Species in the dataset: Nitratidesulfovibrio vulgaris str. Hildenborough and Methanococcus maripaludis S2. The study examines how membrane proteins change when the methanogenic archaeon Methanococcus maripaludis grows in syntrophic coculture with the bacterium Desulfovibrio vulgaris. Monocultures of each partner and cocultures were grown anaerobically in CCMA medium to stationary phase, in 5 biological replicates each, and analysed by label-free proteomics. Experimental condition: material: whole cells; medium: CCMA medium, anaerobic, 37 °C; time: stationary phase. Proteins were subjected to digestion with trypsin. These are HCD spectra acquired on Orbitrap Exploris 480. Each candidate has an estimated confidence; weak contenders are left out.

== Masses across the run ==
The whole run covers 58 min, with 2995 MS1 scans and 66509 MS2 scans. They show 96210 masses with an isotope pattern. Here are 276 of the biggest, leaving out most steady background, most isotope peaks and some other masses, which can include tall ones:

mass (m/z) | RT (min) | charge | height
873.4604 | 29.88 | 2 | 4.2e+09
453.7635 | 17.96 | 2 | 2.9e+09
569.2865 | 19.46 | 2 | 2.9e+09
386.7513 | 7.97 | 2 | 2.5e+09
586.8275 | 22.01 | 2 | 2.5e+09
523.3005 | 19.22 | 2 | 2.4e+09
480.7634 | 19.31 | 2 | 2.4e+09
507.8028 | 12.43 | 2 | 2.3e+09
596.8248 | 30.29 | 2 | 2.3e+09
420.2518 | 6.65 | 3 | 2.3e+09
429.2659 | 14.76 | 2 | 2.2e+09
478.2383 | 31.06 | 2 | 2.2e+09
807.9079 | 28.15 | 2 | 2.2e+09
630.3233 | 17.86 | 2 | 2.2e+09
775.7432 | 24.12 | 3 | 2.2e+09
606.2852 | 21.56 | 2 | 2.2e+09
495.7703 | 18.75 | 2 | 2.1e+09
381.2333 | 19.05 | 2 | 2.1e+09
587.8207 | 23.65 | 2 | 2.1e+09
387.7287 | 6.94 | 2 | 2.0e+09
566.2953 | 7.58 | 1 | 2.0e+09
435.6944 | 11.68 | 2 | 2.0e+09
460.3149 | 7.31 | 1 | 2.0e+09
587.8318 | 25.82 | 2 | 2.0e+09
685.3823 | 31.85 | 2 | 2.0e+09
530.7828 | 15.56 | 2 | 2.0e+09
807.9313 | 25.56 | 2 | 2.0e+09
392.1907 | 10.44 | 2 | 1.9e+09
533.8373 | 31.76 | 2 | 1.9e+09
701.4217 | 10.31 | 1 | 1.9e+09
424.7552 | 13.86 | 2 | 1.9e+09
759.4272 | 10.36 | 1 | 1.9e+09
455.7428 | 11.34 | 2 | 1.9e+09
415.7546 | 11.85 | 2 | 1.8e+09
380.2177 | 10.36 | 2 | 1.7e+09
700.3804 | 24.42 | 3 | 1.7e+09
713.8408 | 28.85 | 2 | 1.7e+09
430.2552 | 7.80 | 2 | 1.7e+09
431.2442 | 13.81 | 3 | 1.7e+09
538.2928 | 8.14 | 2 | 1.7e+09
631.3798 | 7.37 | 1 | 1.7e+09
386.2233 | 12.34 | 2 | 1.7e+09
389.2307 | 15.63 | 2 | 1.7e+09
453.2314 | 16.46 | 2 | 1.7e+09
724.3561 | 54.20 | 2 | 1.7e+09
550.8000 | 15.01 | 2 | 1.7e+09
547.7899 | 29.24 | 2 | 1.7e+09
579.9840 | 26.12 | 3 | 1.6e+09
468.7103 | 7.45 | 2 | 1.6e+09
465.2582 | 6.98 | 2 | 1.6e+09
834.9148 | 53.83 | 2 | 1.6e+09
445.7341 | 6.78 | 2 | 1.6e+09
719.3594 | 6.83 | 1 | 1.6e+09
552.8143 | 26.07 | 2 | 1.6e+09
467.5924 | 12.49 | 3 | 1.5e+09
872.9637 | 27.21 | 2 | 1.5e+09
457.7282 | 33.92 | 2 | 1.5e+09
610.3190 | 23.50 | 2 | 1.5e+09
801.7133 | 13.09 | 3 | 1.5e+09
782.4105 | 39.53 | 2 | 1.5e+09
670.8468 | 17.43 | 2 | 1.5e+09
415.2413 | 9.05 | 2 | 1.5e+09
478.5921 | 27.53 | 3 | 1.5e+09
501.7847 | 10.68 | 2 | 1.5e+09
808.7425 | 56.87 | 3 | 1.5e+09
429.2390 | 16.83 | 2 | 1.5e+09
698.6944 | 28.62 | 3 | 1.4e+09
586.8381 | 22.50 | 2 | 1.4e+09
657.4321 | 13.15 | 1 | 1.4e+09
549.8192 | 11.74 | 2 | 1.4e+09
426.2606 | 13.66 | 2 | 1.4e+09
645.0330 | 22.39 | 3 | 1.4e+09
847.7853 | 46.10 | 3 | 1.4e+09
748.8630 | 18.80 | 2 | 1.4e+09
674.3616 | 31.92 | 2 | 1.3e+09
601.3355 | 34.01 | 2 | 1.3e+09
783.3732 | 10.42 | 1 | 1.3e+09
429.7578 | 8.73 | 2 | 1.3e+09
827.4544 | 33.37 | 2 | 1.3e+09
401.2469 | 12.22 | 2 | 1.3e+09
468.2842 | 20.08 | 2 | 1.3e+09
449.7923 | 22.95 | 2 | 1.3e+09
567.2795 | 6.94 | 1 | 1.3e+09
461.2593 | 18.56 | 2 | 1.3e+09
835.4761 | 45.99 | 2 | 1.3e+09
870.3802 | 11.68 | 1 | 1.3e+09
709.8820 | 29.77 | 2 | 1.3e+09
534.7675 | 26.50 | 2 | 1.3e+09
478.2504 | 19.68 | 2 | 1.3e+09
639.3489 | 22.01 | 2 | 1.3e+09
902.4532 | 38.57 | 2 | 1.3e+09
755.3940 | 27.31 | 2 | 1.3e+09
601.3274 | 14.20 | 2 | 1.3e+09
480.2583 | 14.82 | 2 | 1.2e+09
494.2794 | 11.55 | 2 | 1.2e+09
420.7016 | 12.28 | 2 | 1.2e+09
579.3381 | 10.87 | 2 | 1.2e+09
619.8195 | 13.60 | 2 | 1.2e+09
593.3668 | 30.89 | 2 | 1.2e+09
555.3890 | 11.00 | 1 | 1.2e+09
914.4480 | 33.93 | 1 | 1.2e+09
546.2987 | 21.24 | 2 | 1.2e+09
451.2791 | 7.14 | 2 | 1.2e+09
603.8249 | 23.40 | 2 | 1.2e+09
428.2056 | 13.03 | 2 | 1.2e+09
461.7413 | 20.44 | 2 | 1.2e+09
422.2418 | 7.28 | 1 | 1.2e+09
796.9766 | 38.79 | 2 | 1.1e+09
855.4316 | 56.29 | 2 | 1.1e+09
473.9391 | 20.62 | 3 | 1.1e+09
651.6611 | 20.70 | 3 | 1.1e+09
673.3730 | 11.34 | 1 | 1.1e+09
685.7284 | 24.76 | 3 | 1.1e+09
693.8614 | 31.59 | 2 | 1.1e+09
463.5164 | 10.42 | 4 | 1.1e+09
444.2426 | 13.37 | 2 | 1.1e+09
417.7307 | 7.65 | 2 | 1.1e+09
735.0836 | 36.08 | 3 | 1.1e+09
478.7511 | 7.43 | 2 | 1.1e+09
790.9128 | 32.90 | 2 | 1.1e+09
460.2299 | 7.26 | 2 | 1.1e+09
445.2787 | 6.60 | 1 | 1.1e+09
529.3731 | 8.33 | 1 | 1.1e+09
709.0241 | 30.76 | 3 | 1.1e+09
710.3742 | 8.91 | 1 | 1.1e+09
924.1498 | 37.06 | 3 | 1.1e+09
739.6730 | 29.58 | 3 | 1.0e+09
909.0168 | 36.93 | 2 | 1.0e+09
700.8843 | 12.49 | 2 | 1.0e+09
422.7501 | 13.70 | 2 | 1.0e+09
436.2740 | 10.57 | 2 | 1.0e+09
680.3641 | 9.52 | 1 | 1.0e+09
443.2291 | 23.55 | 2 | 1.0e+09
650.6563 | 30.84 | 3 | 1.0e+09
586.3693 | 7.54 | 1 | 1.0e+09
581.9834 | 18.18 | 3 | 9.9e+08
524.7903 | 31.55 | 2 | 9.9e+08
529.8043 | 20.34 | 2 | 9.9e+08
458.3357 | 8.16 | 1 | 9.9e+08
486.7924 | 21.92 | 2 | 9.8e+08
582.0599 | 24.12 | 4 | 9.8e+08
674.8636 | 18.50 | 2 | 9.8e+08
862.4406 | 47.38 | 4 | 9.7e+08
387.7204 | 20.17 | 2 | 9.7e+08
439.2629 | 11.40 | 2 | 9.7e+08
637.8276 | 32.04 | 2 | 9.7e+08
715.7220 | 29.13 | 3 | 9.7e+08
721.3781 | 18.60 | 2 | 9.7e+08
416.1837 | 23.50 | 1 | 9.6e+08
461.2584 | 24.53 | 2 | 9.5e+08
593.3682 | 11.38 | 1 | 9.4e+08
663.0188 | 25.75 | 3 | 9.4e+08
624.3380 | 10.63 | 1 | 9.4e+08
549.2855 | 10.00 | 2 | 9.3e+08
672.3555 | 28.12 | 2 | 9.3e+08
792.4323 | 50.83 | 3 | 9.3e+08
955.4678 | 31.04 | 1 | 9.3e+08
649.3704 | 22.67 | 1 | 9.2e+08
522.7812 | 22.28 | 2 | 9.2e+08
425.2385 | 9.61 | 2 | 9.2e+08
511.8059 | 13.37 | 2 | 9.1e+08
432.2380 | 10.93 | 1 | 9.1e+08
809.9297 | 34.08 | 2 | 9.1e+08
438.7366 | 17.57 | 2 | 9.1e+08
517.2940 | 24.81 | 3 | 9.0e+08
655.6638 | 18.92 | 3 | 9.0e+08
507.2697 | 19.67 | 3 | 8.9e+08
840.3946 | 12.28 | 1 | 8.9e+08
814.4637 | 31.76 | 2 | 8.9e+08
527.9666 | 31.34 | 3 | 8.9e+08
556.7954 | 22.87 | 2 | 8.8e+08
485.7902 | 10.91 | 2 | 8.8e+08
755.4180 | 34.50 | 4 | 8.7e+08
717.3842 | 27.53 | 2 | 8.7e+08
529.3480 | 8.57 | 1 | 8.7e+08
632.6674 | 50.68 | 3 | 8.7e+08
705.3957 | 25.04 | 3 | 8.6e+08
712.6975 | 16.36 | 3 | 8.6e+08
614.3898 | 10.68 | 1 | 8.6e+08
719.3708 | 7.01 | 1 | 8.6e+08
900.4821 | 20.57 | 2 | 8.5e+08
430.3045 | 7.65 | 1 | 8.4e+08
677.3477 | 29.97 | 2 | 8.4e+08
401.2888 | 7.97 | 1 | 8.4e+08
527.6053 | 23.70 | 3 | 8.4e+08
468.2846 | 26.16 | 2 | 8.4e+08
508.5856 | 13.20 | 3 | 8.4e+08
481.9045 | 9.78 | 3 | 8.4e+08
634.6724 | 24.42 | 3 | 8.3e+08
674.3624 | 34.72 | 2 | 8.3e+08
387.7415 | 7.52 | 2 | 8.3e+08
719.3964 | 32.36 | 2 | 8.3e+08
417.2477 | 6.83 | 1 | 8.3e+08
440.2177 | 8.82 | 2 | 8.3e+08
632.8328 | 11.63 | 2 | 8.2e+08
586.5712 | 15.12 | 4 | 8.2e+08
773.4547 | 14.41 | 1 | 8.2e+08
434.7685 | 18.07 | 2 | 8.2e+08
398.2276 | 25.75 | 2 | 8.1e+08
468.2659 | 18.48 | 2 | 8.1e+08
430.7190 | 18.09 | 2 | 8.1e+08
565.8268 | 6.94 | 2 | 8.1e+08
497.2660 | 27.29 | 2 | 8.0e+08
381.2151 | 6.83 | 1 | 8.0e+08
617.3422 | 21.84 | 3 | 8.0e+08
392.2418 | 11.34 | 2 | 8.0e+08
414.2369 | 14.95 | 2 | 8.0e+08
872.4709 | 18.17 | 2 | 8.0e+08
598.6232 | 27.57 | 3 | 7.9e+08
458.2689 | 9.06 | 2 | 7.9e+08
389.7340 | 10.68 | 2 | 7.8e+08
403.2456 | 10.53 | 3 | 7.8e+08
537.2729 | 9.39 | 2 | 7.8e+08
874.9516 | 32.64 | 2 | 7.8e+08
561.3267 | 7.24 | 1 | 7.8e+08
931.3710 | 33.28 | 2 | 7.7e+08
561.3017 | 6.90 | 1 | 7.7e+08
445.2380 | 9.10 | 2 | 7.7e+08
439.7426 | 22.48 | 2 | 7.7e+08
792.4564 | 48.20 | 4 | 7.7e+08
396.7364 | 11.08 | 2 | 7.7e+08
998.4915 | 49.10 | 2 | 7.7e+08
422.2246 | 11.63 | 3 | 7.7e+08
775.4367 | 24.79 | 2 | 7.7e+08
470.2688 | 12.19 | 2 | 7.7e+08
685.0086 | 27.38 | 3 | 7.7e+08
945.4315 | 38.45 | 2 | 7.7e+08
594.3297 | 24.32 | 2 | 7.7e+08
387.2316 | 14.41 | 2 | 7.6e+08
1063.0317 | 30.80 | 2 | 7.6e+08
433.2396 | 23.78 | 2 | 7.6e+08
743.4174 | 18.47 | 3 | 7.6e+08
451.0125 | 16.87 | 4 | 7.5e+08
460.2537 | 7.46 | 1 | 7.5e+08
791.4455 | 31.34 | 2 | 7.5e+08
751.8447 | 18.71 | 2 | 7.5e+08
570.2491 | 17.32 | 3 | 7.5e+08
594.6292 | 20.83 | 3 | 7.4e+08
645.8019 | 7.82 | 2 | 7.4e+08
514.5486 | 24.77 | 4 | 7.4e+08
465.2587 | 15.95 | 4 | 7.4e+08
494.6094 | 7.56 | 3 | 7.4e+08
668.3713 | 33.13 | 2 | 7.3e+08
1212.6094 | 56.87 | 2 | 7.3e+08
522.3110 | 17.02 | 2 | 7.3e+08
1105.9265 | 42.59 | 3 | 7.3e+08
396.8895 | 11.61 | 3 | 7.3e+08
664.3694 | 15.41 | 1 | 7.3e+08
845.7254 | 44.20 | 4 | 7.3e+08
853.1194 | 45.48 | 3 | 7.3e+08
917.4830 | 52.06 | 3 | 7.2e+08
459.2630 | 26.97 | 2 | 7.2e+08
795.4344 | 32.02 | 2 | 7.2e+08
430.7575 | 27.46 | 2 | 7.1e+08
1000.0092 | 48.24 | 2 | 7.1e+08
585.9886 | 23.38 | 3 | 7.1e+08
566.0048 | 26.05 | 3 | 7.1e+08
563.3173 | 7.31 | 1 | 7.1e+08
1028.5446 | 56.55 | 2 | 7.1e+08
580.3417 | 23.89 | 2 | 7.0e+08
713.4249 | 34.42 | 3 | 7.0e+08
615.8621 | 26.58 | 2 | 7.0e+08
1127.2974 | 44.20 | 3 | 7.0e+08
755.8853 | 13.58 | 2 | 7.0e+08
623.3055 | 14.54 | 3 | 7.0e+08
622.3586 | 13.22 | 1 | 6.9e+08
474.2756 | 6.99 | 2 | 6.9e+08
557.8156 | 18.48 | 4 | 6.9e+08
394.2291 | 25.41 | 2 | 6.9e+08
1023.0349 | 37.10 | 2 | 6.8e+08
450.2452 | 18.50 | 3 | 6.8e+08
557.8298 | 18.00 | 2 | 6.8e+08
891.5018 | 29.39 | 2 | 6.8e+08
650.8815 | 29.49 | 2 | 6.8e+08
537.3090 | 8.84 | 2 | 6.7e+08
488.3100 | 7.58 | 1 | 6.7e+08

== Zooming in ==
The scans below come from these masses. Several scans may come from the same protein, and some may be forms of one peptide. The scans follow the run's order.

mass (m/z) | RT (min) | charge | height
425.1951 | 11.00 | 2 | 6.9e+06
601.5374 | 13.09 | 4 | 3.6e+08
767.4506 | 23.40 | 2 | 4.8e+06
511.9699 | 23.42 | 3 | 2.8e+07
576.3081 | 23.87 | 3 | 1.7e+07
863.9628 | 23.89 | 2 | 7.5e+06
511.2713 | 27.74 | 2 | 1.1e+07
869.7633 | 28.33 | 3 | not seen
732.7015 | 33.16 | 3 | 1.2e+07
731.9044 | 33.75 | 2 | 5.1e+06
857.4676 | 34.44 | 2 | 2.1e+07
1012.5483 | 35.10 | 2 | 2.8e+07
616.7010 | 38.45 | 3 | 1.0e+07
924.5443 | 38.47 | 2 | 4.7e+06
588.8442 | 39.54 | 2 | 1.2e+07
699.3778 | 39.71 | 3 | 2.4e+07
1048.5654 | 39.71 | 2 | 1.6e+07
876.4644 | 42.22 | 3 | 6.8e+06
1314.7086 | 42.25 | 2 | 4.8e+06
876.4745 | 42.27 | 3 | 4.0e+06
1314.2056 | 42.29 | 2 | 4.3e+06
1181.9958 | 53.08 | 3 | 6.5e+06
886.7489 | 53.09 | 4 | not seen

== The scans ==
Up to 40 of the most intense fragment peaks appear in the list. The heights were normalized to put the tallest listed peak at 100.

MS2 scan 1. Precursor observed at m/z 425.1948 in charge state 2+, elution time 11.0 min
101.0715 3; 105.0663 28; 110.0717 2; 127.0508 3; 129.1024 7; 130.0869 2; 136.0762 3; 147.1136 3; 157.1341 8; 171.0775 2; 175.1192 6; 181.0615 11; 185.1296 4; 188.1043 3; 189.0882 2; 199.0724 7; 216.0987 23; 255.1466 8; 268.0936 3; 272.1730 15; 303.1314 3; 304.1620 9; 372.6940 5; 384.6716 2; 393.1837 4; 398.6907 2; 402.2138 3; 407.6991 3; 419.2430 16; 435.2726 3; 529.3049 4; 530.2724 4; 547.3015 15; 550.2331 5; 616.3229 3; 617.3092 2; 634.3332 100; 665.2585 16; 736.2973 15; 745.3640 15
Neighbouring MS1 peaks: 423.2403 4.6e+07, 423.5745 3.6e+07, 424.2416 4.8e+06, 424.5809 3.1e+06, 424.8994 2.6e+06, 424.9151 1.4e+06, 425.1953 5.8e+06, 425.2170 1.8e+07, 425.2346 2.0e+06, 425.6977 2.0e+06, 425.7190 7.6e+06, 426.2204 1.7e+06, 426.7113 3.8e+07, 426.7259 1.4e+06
Putative IDs:
* LADMDER (confidence 99%)
Protein: 1-deoxy-D-xylulose-5-phosphate synthase (dxs, Q72CD3, Nitratidesulfovibrio vulgaris)
Peak identities:
175.1192  y1 +R
304.1620  y2 +E
550.2331  y4 +MD
665.2585  y5 +D
736.2973  y6 +A
185.1296  b2 +LA
157.1341  a2
Probably co-isolated: SQSQFPR, charge 2, m/z 425.22; its peaks: b2 216.0987, y2 272.1730, b3 303.1314, y3 419.2430, y4 547.3015, y5 634.3332

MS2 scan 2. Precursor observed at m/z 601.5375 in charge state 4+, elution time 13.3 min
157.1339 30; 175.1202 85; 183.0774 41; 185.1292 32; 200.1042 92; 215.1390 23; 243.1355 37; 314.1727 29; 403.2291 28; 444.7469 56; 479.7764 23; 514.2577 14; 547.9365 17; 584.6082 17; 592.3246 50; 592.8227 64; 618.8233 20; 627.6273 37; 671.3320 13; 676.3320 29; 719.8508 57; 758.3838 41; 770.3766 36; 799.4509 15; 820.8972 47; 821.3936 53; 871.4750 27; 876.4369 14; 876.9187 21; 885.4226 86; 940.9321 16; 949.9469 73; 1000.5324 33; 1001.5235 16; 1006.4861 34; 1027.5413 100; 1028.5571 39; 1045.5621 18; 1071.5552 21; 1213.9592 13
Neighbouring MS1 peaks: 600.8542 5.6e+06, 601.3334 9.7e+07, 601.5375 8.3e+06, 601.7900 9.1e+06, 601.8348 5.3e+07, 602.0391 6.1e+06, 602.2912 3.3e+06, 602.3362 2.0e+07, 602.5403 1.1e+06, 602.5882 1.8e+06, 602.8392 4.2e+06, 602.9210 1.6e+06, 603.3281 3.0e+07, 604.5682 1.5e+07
Putative IDs: no reliable match

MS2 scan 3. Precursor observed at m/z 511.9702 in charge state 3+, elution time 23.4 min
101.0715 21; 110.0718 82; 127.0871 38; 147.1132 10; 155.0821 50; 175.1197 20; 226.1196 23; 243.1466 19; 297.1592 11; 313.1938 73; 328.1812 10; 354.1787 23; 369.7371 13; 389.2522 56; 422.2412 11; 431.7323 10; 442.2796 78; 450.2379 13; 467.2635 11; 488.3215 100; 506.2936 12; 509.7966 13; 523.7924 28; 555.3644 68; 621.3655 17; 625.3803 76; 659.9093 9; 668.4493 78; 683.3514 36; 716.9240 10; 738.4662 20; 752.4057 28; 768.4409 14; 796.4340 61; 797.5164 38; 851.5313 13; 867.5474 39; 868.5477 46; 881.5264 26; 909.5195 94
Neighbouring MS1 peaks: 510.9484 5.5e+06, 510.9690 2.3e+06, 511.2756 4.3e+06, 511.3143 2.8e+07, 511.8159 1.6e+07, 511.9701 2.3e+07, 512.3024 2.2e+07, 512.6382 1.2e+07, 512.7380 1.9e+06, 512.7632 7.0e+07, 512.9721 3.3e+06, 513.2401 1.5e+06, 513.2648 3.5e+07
Putative IDs:
* TNDRPVLLHVLTR (confidence 99%)
Protein: 1-deoxy-D-xylulose-5-phosphate synthase (dxs, Q72CD3, Nitratidesulfovibrio vulgaris)
Peak identities:
175.1197  y1 +R
389.2522  y3 +LT
488.3215  y4 +V
625.3803  y5 +H
313.1938  y5²⁺
738.4662  y6 +L
369.7371  y6²⁺
659.9093  y11²⁺
716.9240  y12²⁺ +N
683.3514  b6
796.4340  b7 +L
909.5195  b8 +L
523.7924  b9²⁺ +H
768.4409  a7
881.5264  a8
506.2936  prec-NH3³⁺
110.0718  imm(H)
Probably co-isolated: GPAQIIPAVR, charge 2, m/z 511.31; its peaks: b2 155.0821, b3 226.1196, b4 354.1787, y4 442.2796, b5 467.2635, y5 555.3644, y6 668.4493, y8 867.5474

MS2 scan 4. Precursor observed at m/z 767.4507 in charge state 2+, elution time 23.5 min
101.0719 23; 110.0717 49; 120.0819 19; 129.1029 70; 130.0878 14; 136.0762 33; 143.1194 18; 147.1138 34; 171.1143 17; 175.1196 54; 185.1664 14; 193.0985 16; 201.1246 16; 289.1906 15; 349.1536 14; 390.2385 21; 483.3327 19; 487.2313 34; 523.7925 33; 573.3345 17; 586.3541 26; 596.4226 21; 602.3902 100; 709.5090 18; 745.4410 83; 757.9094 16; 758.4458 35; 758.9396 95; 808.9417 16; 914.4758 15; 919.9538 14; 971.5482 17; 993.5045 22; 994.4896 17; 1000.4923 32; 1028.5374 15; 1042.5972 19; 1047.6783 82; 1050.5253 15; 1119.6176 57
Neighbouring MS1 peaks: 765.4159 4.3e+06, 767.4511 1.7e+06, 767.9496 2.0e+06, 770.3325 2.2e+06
Putative IDs:
* TNDRPVLLHVLTR (confidence 90%)
Protein: 1-deoxy-D-xylulose-5-phosphate synthase (dxs, Q72CD3, Nitratidesulfovibrio vulgaris)
Peak identities:
175.1196  y1 +R
1047.6783  y9
602.3902  y10²⁺ +R
487.2313  b4
523.7925  b9²⁺
573.3345  b10²⁺ +V
758.4458  prec-H2O²⁺
758.9396  prec-NH3²⁺
110.0717  imm(H)

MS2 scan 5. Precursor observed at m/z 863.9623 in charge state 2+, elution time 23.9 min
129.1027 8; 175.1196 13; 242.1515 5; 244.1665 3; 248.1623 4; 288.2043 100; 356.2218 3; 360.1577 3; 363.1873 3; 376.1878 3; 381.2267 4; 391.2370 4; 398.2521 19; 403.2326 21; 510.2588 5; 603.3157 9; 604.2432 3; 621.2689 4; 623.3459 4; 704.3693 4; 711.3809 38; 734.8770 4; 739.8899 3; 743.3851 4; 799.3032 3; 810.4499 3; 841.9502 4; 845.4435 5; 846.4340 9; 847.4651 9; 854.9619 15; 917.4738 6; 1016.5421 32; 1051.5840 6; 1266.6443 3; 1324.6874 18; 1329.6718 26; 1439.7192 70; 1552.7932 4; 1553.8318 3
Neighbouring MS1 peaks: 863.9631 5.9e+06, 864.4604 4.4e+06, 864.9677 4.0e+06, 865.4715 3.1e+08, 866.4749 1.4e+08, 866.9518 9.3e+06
Putative IDs:
* IQRPTDVAGLSADDLR (confidence 99%)
Protein: 1-deoxy-D-xylulose-5-phosphate synthase (dxs, Q72CD3, Nitratidesulfovibrio vulgaris)
Peak identities:
175.1196  y1 +R
288.2043  y2 +L
403.2326  y3 +D
846.4340  y8
917.4738  y9 +A
1016.5421  y10 +V
1329.6718  y13 +PTD
743.3851  y14²⁺ +R
242.1515  b2 +IQ
398.2521  b3 +R
711.3809  b6 +PTD
810.4499  b7 +V
1051.5840  b10 +AGL
1324.6874  b13 +SAD
1439.7192  b14 +D
1552.7932  b15 +L
734.8770  y14-NH3²⁺
381.2267  b3-NH3
854.9619  prec-H2O²⁺

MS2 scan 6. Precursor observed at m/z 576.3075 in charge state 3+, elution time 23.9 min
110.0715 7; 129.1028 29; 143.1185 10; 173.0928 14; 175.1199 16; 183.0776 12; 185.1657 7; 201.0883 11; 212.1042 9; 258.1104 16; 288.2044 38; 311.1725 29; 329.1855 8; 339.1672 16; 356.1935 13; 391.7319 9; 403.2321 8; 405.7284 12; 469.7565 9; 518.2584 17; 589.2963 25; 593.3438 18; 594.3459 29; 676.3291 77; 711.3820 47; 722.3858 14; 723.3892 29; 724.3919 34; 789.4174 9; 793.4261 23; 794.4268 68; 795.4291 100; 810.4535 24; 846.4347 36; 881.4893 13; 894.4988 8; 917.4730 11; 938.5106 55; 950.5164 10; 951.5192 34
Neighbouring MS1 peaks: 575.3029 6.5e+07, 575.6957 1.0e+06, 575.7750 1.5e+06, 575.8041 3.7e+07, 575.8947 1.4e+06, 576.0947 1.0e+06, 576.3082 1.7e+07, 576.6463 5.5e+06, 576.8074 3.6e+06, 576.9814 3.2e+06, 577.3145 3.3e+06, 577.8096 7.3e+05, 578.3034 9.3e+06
The same neutral mass as scan 5, in a different charge state and at about the same time. Shared peaks include that scan's b6, b7, y1, y2, y3, y8 and y9.
Putative IDs:
* IQRPTDVAGLSADDLR (confidence 90%)
Protein: 1-deoxy-D-xylulose-5-phosphate synthase (dxs, Q72CD3, Nitratidesulfovibrio vulgaris)
Peak identities:
175.1199  y1 +R
288.2044  y2 +L
403.2321  y3 +D
518.2584  y4 +D
589.2963  y5 +A
676.3291  y6 +S
789.4174  y7 +L
846.4347  y8 +G
917.4730  y9 +A
711.3820  b6
356.1935  b6²⁺
810.4535  b7 +V
405.7284  b7²⁺
881.4893  b8 +A
938.5106  b9 +G
469.7565  b9²⁺
793.4261  b7-NH3
329.1855  int AGLS

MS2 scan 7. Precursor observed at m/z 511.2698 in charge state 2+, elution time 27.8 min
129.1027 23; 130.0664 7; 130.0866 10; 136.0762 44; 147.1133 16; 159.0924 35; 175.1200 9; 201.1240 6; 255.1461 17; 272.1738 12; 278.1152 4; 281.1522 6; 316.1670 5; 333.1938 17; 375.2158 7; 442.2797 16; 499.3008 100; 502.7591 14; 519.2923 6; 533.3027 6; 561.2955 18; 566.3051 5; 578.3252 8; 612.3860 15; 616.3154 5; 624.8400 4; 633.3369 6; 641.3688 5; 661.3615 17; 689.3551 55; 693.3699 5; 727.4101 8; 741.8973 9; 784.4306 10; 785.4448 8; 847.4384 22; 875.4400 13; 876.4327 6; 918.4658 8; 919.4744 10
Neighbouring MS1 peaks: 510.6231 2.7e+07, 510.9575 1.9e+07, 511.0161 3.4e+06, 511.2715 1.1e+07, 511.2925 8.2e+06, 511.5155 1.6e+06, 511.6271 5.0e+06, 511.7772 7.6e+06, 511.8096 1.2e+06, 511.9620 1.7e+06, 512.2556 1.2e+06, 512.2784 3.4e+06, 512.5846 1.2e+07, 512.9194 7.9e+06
Putative IDs:
* RFAWQWK (confidence 90%)
Protein: Large ribosomal subunit protein eL37 (rpl37e, Q6LY46, Methanococcus maripaludis)
Peak identities:
147.1133  y1 +K
333.1938  y2 +W
375.2158  b3 +RFA
561.2955  b4 +W
281.1522  b4²⁺
689.3551  b5 +Q
875.4400  b6 +W
129.1027  y1-H2O
130.0866  y1-NH3
316.1670  y2-NH3
533.3027  a4
661.3615  a5
847.4384  a6
502.7591  prec-NH3²⁺
159.0924  imm(W)
Probably co-isolated: YNKLNLGDIGGIPR, charge 3, m/z 510.62; its peaks: y1 175.1200, y2 272.1738, b2 278.1152, y4 442.2797, y5 499.3008, b4 519.2923, y6 612.3860, b5 633.3369, y7 727.4101, y8 784.4306

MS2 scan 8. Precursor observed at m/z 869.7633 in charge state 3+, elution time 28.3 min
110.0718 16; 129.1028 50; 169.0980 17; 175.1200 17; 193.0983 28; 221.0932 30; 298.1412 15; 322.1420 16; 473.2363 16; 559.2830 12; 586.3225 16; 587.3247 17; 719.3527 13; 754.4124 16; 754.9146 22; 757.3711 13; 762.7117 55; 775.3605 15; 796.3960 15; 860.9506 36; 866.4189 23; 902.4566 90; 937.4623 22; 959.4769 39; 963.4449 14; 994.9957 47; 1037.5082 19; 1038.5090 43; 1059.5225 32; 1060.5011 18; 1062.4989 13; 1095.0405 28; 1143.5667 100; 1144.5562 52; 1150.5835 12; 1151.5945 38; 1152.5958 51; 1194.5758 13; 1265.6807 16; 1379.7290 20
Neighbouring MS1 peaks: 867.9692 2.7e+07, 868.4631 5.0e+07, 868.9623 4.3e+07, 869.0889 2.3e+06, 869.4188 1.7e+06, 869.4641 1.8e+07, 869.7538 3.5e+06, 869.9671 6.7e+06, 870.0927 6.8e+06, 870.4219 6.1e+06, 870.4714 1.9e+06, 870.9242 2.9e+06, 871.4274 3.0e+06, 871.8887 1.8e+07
Putative IDs:
* GYTPAEANPAFFHGVGRFEPETGR (confidence 90%)
Protein: 1-deoxy-D-xylulose-5-phosphate synthase (dxs, Q72CD3, Nitratidesulfovibrio vulgaris)
Peak identities:
175.1200  y1 +R
559.2830  y5
902.4566  y16²⁺
959.4769  y17²⁺ +N
994.9957  y18²⁺ +A
1059.5225  y19²⁺ +E
1095.0405  y20²⁺ +A
1143.5667  y21²⁺ +P
762.7117  y21³⁺
796.3960  y22³⁺ +T
221.0932  b2 +GY
322.1420  b3 +T
193.0983  a2
169.0980  int PA
298.1412  int PAE
110.0718  imm(H)

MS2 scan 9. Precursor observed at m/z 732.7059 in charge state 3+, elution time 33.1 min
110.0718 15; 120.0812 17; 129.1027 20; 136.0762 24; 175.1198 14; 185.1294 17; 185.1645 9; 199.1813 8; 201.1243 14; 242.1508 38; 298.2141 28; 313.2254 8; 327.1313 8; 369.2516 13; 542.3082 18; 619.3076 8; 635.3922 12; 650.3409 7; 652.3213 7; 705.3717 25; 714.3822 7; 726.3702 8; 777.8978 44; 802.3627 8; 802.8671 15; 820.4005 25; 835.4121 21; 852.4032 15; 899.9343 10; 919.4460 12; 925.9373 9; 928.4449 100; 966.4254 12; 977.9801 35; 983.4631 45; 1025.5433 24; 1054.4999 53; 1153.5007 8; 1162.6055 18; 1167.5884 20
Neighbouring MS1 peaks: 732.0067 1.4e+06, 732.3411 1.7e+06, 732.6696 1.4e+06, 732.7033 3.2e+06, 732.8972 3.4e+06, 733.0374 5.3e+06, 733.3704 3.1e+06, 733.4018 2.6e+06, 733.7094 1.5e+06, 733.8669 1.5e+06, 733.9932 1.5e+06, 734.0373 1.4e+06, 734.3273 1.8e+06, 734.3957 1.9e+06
Putative IDs:
* AGLVGEDGPTHHGAFDLSFLR (confidence 99%)
Protein: 1-deoxy-D-xylulose-5-phosphate synthase (dxs, Q72CD3, Nitratidesulfovibrio vulgaris)
Peak identities:
175.1198  y1 +R
635.3922  y5
1025.5433  y9
1162.6055  y10 +H
650.3409  y11²⁺ +H
777.8978  y14²⁺ +GPT
835.4121  y15²⁺ +D
899.9343  y16²⁺ +E
928.4449  y17²⁺ +G
977.9801  y18²⁺ +V
652.3213  y18³⁺
242.1508  b3 +AGL
919.4460  y17-H2O²⁺
201.1243  int LS
110.0718  imm(H)
120.0812  imm(F)

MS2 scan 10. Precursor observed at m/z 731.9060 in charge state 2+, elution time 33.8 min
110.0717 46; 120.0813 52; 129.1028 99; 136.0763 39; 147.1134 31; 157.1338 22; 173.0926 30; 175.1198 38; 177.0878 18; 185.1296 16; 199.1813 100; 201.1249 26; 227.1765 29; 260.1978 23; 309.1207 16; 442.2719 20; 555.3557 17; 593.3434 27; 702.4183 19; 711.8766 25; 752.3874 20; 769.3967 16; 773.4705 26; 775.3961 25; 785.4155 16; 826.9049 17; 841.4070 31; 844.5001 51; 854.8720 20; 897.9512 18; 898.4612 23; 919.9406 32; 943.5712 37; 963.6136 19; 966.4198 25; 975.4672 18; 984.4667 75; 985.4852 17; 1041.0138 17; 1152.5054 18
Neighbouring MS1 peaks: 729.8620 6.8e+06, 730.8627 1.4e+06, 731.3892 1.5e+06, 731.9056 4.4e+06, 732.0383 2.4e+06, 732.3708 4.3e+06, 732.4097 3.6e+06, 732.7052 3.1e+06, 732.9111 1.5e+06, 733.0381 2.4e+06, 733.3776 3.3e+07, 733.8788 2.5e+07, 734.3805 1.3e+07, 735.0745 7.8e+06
Putative IDs:
* ALKELFAAVGNATAS (confidence 99%)
Protein: 1-deoxy-D-xylulose-5-phosphate synthase (dxs, Q72CD3, Nitratidesulfovibrio vulgaris)
Peak identities:
177.0878  y2 +AS
185.1296  b2 +AL
442.2719  b4 +KE
555.3557  b5 +L
702.4183  b6 +F
773.4705  b7 +A
844.5001  b8 +A
943.5712  b9 +V
593.3434  b12²⁺ +GNA
157.1338  a2
120.0813  imm(F)

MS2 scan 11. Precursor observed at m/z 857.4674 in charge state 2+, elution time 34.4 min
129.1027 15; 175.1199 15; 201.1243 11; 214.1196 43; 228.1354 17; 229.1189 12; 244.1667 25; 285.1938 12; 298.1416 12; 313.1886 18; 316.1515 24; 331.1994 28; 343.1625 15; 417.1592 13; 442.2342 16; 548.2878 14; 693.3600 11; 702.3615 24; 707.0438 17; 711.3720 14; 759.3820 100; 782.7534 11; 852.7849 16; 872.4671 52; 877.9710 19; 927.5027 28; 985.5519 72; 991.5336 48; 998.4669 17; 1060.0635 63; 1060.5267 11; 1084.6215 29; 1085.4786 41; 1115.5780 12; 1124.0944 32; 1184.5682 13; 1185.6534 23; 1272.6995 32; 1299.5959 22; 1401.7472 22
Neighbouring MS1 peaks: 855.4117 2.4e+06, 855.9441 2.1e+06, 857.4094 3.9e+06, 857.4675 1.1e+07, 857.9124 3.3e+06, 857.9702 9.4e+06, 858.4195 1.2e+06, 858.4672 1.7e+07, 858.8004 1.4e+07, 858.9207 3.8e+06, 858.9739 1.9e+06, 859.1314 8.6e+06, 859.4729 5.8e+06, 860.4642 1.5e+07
Putative IDs:
* GGVVESTVLLGGWQSPK (confidence 99%)
Protein: Indolepyruvate ferredoxin oxidoreductase, beta subunit, putative (DVU_1950, Q72AP2, Nitratidesulfovibrio vulgaris)
Peak identities:
244.1667  y2 +PK
331.1994  y3 +S
702.3615  y6 +GWQ
759.3820  y7 +G
872.4671  y8 +L
985.5519  y9 +L
1084.6215  y10 +V
1272.6995  y12 +ST
1401.7472  y13 +E
214.1196  b3 +GGV
313.1886  b4 +V
442.2342  b5 +E
129.1027  y1-H2O
711.3720  b8-H2O
285.1938  a4
228.1354  int LGG
229.1189  int VE
Probably co-isolated: ISDVDVSSEMTEFVR, charge 2, m/z 857.41; its peaks: y1 175.1199, b2 201.1243, b3 316.1515, y8 998.4669, y10 1184.5682, y11 1299.5959

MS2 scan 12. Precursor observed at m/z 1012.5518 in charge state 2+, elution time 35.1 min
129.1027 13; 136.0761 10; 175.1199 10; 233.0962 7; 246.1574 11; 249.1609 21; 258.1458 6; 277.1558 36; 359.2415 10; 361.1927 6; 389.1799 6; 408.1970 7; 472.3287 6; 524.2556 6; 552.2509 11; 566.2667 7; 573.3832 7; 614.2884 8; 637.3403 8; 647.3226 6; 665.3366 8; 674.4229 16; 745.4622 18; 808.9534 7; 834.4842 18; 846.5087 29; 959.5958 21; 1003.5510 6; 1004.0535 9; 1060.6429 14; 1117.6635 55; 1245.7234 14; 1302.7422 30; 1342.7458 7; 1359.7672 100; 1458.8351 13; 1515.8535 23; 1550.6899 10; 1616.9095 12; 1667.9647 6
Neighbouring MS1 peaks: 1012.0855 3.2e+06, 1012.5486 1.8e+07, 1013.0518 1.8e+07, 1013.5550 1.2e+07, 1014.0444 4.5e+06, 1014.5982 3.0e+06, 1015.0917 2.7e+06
Putative IDs:
* IYMTGVGGQGTLTATTLLAR (confidence 99%)
Protein: Indolepyruvate ferredoxin oxidoreductase, beta subunit, putative (DVU_1950, Q72AP2, Nitratidesulfovibrio vulgaris)
Peak identities:
175.1199  y1 +R
246.1574  y2 +A
359.2415  y3 +L
472.3287  y4 +L
674.4229  y6 +TT
745.4622  y7 +A
846.5087  y8 +T
959.5958  y9 +L
1060.6429  y10 +T
1117.6635  y11 +G
1245.7234  y12 +Q
1302.7422  y13 +G
1359.7672  y14 +G
1458.8351  y15 +V
1515.8535  y16 +G
1616.9095  y17 +T
808.9534  y17²⁺
277.1558  b2 +IY
408.1970  b3 +M
566.2667  b5 +TG
665.3366  b6 +V
1342.7458  y14-NH3
647.3226  b6-H2O
249.1609  a2
637.3403  a6
1003.5510  prec-H2O²⁺
233.0962  int MT
258.1458  int TGV
136.0761  imm(Y)
1004.0535  prec-H2O²⁺ iso1

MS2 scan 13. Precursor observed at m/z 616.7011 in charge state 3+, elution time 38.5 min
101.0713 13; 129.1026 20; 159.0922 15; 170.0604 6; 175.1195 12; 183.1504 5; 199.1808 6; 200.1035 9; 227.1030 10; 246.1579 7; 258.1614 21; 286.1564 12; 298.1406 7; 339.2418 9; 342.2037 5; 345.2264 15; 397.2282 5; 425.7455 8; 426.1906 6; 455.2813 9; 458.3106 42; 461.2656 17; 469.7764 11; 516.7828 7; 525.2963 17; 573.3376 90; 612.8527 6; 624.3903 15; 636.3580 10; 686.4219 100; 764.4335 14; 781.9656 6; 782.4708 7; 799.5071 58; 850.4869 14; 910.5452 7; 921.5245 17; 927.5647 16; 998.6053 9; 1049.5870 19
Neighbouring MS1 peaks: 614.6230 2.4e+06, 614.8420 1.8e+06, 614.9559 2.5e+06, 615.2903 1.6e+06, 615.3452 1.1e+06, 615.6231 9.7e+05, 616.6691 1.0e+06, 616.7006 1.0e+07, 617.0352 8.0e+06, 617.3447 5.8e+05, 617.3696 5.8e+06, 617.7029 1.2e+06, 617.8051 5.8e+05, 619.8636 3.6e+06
Putative IDs:
* WVKPLPEAQLLDIVAR (confidence 99%)
Protein: 1-deoxy-D-xylulose-5-phosphate synthase (dxs, Q72CD3, Nitratidesulfovibrio vulgaris)
Peak identities:
175.1195  y1 +R
246.1579  y2 +A
345.2264  y3 +V
458.3106  y4 +I
573.3376  y5 +D
686.4219  y6 +L
799.5071  y7 +L
927.5647  y8 +Q
998.6053  y9 +A
612.8527  y11²⁺ +PE
781.9656  y14²⁺ +KPL
286.1564  b2 +WV
624.3903  b5 +KPL
850.4869  b7 +PE
425.7455  b7²⁺
921.5245  b8 +A
461.2656  b8²⁺
1049.5870  b9 +Q
525.2963  b9²⁺
910.5452  y8-NH3
455.2813  y8-H2O²⁺
397.2282  b3-NH3
516.7828  b9-NH3²⁺
258.1614  a2
200.1035  int AQ
227.1030  int PE
298.1406  int PEA
339.2418  int KPL
342.2037  int LLD
101.0713  imm(Q)
159.0922  imm(W)
782.4708  y14²⁺ iso1

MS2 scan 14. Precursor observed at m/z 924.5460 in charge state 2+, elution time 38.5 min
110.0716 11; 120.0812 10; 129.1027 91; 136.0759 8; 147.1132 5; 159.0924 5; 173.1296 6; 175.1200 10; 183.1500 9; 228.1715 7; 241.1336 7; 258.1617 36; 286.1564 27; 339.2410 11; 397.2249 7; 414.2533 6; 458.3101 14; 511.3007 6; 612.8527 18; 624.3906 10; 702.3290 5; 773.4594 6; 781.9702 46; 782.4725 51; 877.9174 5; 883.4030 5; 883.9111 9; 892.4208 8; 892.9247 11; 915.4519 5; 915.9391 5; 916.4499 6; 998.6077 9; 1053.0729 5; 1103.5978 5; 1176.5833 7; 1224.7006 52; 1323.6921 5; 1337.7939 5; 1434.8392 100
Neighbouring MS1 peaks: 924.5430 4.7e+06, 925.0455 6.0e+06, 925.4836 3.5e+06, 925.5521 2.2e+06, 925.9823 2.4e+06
The same neutral mass as scan 13, at another charge and at about the same time. Recurring here: scan 13's b2, b5, y1, y4, y9, y11²⁺ and y14²⁺.
Putative IDs:
* WVKPLPEAQLLDIVAR (confidence 90%)
Protein: 1-deoxy-D-xylulose-5-phosphate synthase (dxs, Q72CD3, Nitratidesulfovibrio vulgaris)
Peak identities:
175.1200  y1 +R
458.3101  y4 +IVA
998.6077  y9
1224.7006  y11 +PE
612.8527  y11²⁺
1337.7939  y12 +L
1434.8392  y13 +P
781.9702  y14²⁺ +K
286.1564  b2 +WV
414.2533  b3 +K
511.3007  b4 +P
624.3906  b5 +L
773.4594  y14-NH3²⁺
397.2249  b3-NH3
258.1617  a2
228.1715  int VK
339.2410  int KPL
159.0924  imm(W)
782.4725  y14²⁺ iso1

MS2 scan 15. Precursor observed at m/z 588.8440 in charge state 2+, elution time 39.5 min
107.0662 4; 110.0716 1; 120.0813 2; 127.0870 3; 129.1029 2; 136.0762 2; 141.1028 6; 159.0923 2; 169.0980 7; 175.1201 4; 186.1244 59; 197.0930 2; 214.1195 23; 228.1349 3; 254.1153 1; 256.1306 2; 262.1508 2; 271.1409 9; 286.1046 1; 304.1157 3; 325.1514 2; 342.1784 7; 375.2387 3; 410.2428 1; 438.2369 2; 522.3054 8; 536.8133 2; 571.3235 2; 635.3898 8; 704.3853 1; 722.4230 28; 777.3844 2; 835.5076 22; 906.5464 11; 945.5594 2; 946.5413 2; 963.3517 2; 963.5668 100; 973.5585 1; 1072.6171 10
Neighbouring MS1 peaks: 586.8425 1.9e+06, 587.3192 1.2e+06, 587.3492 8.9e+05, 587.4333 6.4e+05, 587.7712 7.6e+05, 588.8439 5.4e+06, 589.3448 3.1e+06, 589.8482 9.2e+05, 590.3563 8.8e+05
Putative IDs:
* NVGALSLFLSR (confidence 99%)
Protein: 1-deoxy-D-xylulose-5-phosphate synthase (dxs, Q72CD3, Nitratidesulfovibrio vulgaris)
Peak identities:
175.1201  y1 +R
262.1508  y2 +S
375.2387  y3 +L
522.3054  y4 +F
635.3898  y5 +L
722.4230  y6 +S
835.5076  y7 +L
906.5464  y8 +A
963.5668  y9 +G
214.1195  b2 +NV
271.1409  b3 +G
342.1784  b4 +A
945.5594  y9-H2O
946.5413  y9-NH3
197.0930  b2-NH3
254.1153  b3-NH3
325.1514  b4-NH3
438.2369  b5-NH3
186.1244  a2
228.1349  int VGA
120.0813  imm(F)

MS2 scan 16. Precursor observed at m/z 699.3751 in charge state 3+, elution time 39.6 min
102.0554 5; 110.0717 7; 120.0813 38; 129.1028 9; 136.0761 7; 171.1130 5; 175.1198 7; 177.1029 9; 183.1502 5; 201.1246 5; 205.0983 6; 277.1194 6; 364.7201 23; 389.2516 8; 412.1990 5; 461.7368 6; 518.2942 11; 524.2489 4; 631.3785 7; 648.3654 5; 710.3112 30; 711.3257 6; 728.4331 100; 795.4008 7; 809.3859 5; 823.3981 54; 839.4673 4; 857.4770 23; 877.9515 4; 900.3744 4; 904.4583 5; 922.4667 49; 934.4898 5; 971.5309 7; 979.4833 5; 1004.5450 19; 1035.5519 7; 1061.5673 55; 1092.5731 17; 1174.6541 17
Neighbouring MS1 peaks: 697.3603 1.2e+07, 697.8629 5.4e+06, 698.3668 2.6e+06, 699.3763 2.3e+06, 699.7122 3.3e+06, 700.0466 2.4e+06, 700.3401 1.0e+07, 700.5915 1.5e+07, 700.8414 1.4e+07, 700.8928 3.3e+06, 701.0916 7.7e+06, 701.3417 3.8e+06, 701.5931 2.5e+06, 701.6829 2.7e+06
Putative IDs:
* LSHGEADIVLGFEPLETLR (confidence 99%)
Protein: Indolepyruvate ferredoxin oxidoreductase, beta subunit, putative (DVU_1950, Q72AP2, Nitratidesulfovibrio vulgaris)
Peak identities:
175.1198  y1 +R
389.2516  y3 +TL
518.2942  y4 +E
631.3785  y5 +L
728.4331  y6 +P
364.7201  y6²⁺
857.4770  y7 +E
1004.5450  y8 +F
1061.5673  y9 +G
1174.6541  y10 +L
201.1246  b2 +LS
524.2489  b5 +HGE
710.3112  b7 +AD
823.3981  b8 +I
412.1990  b8²⁺
922.4667  b9 +V
461.7368  b9²⁺
1035.5519  b10 +L
1092.5731  b11 +G
839.4673  y7-H2O
904.4583  b9-H2O
795.4008  a8
171.1130  int LG
177.1029  int GF-CO
205.0983  int GF
277.1194  int FE
102.0554  imm(E)
110.0717  imm(H)
120.0813  imm(F)

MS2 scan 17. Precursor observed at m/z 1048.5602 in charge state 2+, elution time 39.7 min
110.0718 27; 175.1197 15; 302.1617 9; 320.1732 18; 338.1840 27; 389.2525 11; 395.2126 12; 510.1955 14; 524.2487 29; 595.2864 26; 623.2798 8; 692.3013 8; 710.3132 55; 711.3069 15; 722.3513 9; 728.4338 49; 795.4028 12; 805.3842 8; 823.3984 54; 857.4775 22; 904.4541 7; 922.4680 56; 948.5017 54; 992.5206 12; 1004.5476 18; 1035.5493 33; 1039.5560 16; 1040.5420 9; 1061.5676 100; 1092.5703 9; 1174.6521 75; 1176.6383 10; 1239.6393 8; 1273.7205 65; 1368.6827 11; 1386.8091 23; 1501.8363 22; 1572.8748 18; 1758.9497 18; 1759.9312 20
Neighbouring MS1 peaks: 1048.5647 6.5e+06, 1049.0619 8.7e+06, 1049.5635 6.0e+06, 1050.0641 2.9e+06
Same neutral mass as scan 16, at another charge and at about the same time. Shared peaks include scan 16's b11, y1, y3, y6, y7, y8, y9 and y10.
Putative IDs:
* LSHGEADIVLGFEPLETLR (confidence 99%)
Protein: Indolepyruvate ferredoxin oxidoreductase, beta subunit, putative (DVU_1950, Q72AP2, Nitratidesulfovibrio vulgaris)
Peak identities:
175.1197  y1 +R
389.2525  y3 +TL
728.4338  y6 +PLE
857.4775  y7 +E
1004.5476  y8 +F
1061.5676  y9 +G
1174.6521  y10 +L
1273.7205  y11 +V
1386.8091  y12 +I
1501.8363  y13 +D
1572.8748  y14 +A
1758.9497  y16 +GE
948.5017  y17²⁺ +H
338.1840  b3 +LSH
524.2487  b5 +GE
595.2864  b6 +A
710.3132  b7 +D
823.3984  b8 +I
922.4680  b9 +V
1035.5493  b10 +L
1092.5703  b11 +G
1239.6393  b12 +F
1368.6827  b13 +E
320.1732  b3-H2O
692.3013  b7-H2O
805.3842  b8-H2O
904.4541  b9-H2O
795.4028  a8
1039.5560  prec-H2O²⁺
110.0718  imm(H)

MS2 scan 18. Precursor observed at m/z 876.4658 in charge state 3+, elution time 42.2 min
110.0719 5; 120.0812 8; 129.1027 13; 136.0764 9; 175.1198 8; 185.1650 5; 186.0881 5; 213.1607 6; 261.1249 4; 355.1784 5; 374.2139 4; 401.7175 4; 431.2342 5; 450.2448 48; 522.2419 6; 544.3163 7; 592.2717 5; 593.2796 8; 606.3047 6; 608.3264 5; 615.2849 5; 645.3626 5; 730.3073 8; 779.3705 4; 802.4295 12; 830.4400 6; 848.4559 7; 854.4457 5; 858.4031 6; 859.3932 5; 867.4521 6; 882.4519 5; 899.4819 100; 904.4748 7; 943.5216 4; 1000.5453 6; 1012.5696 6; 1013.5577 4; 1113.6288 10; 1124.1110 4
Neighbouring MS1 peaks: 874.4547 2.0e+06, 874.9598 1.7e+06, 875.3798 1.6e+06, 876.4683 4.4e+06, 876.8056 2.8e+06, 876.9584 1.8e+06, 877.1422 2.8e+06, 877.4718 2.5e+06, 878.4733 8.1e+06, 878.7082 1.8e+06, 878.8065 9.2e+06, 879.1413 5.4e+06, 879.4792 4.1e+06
Putative IDs:
* GLPYLTAGGAVLSNAETLPPVGVSMGR (confidence 90%)
Protein: Indolepyruvate ferredoxin oxidoreductase, beta subunit, putative (DVU_1950, Q72AP2, Nitratidesulfovibrio vulgaris)
Peak identities:
175.1198  y1 +R
606.3047  y6
802.4295  y8 +PV
401.7175  y8²⁺
899.4819  y9 +P
450.2448  y9²⁺
1012.5696  y10 +L
431.2342  b4
544.3163  b5 +L
645.3626  b6 +T
830.4400  b9 +AGG
1000.5453  b11 +AV
1113.6288  b12 +L
882.4519  y9-NH3
185.1650  int VL-CO
186.0881  int NA
213.1607  int VL
261.1249  int PY
136.0764  imm(Y)

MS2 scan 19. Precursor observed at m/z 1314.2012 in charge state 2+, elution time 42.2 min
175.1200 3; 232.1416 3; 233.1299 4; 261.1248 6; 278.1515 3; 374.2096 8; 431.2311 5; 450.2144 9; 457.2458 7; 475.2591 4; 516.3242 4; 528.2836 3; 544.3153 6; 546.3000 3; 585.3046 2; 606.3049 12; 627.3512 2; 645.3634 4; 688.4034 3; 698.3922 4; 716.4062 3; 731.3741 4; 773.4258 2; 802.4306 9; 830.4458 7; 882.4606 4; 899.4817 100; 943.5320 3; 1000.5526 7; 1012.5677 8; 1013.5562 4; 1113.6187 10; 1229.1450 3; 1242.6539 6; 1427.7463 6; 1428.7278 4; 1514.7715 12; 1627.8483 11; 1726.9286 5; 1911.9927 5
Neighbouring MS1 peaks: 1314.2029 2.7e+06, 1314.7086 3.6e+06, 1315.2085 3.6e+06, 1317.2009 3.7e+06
The same neutral mass as scan 18, at another charge and at about the same time. Shared peaks include scan 18's b6, b9, b11, y1, y6, y8, y9 and y10.
Putative IDs:
* GLPYLTAGGAVLSNAETLPPVGVSMGR (confidence 99%)
Protein: Indolepyruvate ferredoxin oxidoreductase, beta subunit, putative (DVU_1950, Q72AP2, Nitratidesulfovibrio vulgaris)
Peak identities:
175.1200  y1 +R
232.1416  y2 +G
450.2144  y4 +SM
606.3049  y6 +GV
802.4306  y8 +PV
899.4817  y9 +P
1012.5677  y10 +L
1242.6539  y12 +ET
1427.7463  y14 +NA
1627.8483  y16 +LS
1726.9286  y17 +V
1911.9927  y20 +GGA
1229.1450  y25²⁺
431.2311  b4
544.3153  b5 +L
645.3634  b6 +T
716.4062  b7 +A
773.4258  b8 +G
830.4458  b9 +G
1000.5526  b11 +AV
882.4606  y9-NH3
627.3512  b6-H2O
698.3922  b7-H2O
516.3242  a5
688.4034  a7
233.1299  int PY-CO
261.1248  int PY
374.2096  int LPY
475.2591  int PYLT

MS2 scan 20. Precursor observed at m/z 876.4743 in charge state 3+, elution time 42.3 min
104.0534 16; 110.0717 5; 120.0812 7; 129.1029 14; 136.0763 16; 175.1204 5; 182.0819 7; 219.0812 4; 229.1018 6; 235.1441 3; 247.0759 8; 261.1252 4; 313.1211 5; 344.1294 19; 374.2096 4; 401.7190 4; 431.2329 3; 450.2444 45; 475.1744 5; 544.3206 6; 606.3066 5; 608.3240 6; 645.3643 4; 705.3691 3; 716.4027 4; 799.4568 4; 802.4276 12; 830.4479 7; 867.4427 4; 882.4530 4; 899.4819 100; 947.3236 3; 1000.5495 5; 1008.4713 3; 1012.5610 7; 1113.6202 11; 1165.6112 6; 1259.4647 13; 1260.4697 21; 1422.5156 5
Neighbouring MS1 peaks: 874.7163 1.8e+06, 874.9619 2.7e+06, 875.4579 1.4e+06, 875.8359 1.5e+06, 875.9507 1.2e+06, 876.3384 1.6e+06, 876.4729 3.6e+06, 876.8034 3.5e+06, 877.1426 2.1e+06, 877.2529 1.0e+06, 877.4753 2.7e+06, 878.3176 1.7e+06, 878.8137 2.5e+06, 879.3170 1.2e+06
The same neutral mass as scan 19, in a different charge state and at about the same time. Recurring here: scan 19's b7, b9, b11, y1, y6, y8, y9 and y10.
Putative IDs:
* GLPYLTAGGAVLSNAETLPPVGVSMGR (confidence 99%)
Protein: Indolepyruvate ferredoxin oxidoreductase, beta subunit, putative (DVU_1950, Q72AP2, Nitratidesulfovibrio vulgaris)
Peak identities:
175.1204  y1 +R
606.3066  y6
705.3691  y7 +V
802.4276  y8 +P
401.7190  y8²⁺
899.4819  y9 +P
450.2444  y9²⁺
1012.5610  y10 +L
431.2329  b4
544.3206  b5 +L
645.3643  b6 +T
716.4027  b7 +A
830.4479  b9 +GG
1000.5495  b11 +AV
1113.6202  b12 +L
882.4530  y9-NH3
219.0812  int SM
261.1252  int PY
374.2096  int LPY
104.0534  imm(M)
136.0763  imm(Y)

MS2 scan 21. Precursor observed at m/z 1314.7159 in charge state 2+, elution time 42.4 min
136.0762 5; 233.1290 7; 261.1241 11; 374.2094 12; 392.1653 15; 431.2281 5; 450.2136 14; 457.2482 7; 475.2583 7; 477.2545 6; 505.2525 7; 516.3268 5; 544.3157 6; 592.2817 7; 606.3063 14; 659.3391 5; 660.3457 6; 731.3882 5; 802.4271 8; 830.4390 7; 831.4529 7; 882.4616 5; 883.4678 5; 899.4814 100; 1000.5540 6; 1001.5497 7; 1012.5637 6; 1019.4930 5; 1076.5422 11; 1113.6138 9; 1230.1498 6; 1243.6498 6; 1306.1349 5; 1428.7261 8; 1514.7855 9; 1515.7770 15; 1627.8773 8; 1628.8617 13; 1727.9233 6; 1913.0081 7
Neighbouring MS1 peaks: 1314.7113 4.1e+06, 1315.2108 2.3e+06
Compared with scan 20, this peptide measures about 1.02 Da heavier. Recurring here: that scan's b4, b5, b9, b11, y6, y8, y9 and y10.
Putative IDs:
* GLPYLTAGGAVLSN[+0.9840]AETLPPVGVSMGR (confidence 90%)
Protein: Indolepyruvate ferredoxin oxidoreductase, beta subunit, putative (DVU_1950, Q72AP2, Nitratidesulfovibrio vulgaris)
Peak identities:
450.2136  y4
606.3063  y6 +GV
802.4271  y8 +PV
899.4814  y9 +P
1012.5637  y10 +L
1428.7261  y14
1628.8617  y16 +LS
1727.9233  y17 +V
1913.0081  y20 +GGA
431.2281  b4
544.3157  b5 +L
830.4390  b9
1000.5540  b11 +AV
1515.7770  b16
882.4616  y9-NH3
883.4678  b10-H2O
233.1290  int PY-CO
261.1241  int PY
374.2094  int LPY
475.2583  int PYLT
136.0762  imm(Y)
1001.5497  b11 iso1

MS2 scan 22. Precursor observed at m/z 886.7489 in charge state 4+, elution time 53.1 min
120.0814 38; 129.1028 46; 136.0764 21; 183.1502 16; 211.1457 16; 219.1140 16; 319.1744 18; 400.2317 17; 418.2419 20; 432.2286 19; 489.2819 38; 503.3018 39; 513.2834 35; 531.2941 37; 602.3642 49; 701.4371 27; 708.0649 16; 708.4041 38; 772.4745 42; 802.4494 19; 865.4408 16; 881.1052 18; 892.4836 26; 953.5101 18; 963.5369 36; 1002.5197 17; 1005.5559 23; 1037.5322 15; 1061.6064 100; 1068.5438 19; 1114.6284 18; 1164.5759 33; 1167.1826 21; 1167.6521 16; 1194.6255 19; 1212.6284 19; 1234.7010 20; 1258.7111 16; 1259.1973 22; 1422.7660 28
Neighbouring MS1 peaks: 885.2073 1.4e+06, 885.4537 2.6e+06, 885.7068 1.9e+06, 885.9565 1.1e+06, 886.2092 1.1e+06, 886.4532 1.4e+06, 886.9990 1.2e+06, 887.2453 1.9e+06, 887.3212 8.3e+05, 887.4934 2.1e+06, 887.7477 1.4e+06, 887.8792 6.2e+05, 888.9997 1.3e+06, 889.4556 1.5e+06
Putative IDs:
* GVGFGIPLAESPSPLPVGVGEVLKEGEGVAVIAVGSR (confidence 90%)
Protein: 1-deoxy-D-xylulose-5-phosphate synthase (dxs, Q72CD3, Nitratidesulfovibrio vulgaris)
Peak identities:
319.1744  y3 +GSR
418.2419  y4 +V
489.2819  y5 +A
602.3642  y6 +I
701.4371  y7 +V
772.4745  y8 +A
1114.6284  y12
963.5369  y20²⁺
1061.6064  y22²⁺ +PV
708.0649  y22³⁺
1258.7111  y26²⁺
531.2941  b6
1212.6284  b13
1422.7660  b15 +PL
400.2317  y4-H2O
513.2834  b6-H2O
1194.6255  b13-H2O
129.1028  a2
503.3018  a6
183.1502  int IP-CO
211.1457  int IP
120.0814  imm(F)
708.4041  y22³⁺ iso1

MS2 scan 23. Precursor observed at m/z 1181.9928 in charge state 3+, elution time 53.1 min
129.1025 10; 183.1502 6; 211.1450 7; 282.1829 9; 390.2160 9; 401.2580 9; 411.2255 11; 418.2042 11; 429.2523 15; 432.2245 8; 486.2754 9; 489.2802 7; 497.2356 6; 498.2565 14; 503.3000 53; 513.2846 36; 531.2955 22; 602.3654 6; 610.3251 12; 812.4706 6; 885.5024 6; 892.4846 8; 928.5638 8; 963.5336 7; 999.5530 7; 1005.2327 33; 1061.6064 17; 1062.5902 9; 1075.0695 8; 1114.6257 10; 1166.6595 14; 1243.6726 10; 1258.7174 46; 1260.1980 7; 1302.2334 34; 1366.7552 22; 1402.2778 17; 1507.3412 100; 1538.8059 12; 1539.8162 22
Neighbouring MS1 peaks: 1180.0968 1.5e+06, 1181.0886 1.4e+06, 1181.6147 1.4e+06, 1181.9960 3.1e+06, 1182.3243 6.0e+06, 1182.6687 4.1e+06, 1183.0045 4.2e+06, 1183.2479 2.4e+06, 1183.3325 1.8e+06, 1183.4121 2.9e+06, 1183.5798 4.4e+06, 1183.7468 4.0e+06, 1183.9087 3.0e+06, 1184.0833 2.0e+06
The same neutral mass as scan 22, at another charge and at about the same time. Shared peaks include scan 22's b6, y5, y6, y12, y20²⁺, y22²⁺ and y26²⁺.
Putative IDs:
* GVGFGIPLAESPSPLPVGVGEVLKEGEGVAVIAVGSR (confidence 90%)
Protein: 1-deoxy-D-xylulose-5-phosphate synthase (dxs, Q72CD3, Nitratidesulfovibrio vulgaris)
Peak identities:
489.2802  y5
602.3654  y6 +I
928.5638  y10
1114.6257  y12 +GE
1243.6726  y13 +E
885.5024  y18²⁺
963.5336  y20²⁺ +GV
1061.6064  y22²⁺ +PV
1258.7174  y26²⁺
1302.2334  y27²⁺ +S
1366.7552  y28²⁺ +E
1402.2778  y29²⁺ +A
1507.3412  y31²⁺ +PL
531.2955  b6
812.4706  b9 +PLA
513.2846  b6-H2O
129.1025  a2
503.3000  a6
183.1502  int IP-CO
211.1450  int IP
282.1829  int PLA
411.2255  int PLAE
498.2565  int PLAES

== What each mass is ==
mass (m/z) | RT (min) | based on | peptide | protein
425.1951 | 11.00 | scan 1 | LADMDER | dxs
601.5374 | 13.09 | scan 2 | no label | -
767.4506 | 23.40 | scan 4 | TNDRPVLLHVLTR | dxs
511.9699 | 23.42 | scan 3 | TNDRPVLLHVLTR | dxs
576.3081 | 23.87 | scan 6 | IQRPTDVAGLSADDLR | dxs
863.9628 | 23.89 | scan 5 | IQRPTDVAGLSADDLR | dxs
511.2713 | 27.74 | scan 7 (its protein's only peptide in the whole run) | RFAWQWK | rpl37e (rests on one peptide)
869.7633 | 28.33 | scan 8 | GYTPAEANPAFFHGVGRFEPETGR | dxs
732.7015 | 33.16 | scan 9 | AGLVGEDGPTHHGAFDLSFLR | dxs
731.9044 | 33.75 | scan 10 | ALKELFAAVGNATAS | dxs
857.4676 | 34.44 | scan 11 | GGVVESTVLLGGWQSPK | Indolepyruvate ferredoxin oxidoreductase, beta subunit, putative (Q72AP2)
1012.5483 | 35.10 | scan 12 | IYMTGVGGQGTLTATTLLAR | Indolepyruvate ferredoxin oxidoreductase, beta subunit, putative (Q72AP2)
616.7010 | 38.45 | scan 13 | WVKPLPEAQLLDIVAR | dxs
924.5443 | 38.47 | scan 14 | WVKPLPEAQLLDIVAR | dxs
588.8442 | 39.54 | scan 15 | NVGALSLFLSR | dxs
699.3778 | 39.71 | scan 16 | LSHGEADIVLGFEPLETLR | Indolepyruvate ferredoxin oxidoreductase, beta subunit, putative (Q72AP2)
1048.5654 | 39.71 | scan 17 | LSHGEADIVLGFEPLETLR | Indolepyruvate ferredoxin oxidoreductase, beta subunit, putative (Q72AP2)
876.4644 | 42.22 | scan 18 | GLPYLTAGGAVLSNAETLPPVGVSMGR | Indolepyruvate ferredoxin oxidoreductase, beta subunit, putative (Q72AP2)
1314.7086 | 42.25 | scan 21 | GLPYLTAGGAVLSN[+0.9840]AETLPPVGVSMGR | Indolepyruvate ferredoxin oxidoreductase, beta subunit, putative (Q72AP2)
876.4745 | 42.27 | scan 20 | GLPYLTAGGAVLSNAETLPPVGVSMGR | Indolepyruvate ferredoxin oxidoreductase, beta subunit, putative (Q72AP2)
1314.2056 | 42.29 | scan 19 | GLPYLTAGGAVLSNAETLPPVGVSMGR | Indolepyruvate ferredoxin oxidoreductase, beta subunit, putative (Q72AP2)
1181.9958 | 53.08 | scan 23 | GVGFGIPLAESPSPLPVGVGEVLKEGEGVAVIAVGSR | dxs
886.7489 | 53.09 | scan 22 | GVGFGIPLAESPSPLPVGVGEVLKEGEGVAVIAVGSR | dxs

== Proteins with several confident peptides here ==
- Scans 1, 3, 4, 5, 6, 8, 9, 10, 13, 14, 15, 22 and 23: 9 peptides of 1-deoxy-D-xylulose-5-phosphate synthase (dxs, Q72CD3, Nitratidesulfovibrio vulgaris). These scans cover residues 13-28, 187-197, 274-286, 290-313, 337-343, 426-446, 483-519, 545-560 and 627-641 of its 641 residues.
- Scans 11, 12, 16, 17, 18, 19, 20 and 21: 4 peptides of Indolepyruvate ferredoxin oxidoreductase, beta subunit, putative (DVU_1950, Q72AP2, Nitratidesulfovibrio vulgaris). These scans cover residues 6-25 and 46-108 of its 198 residues.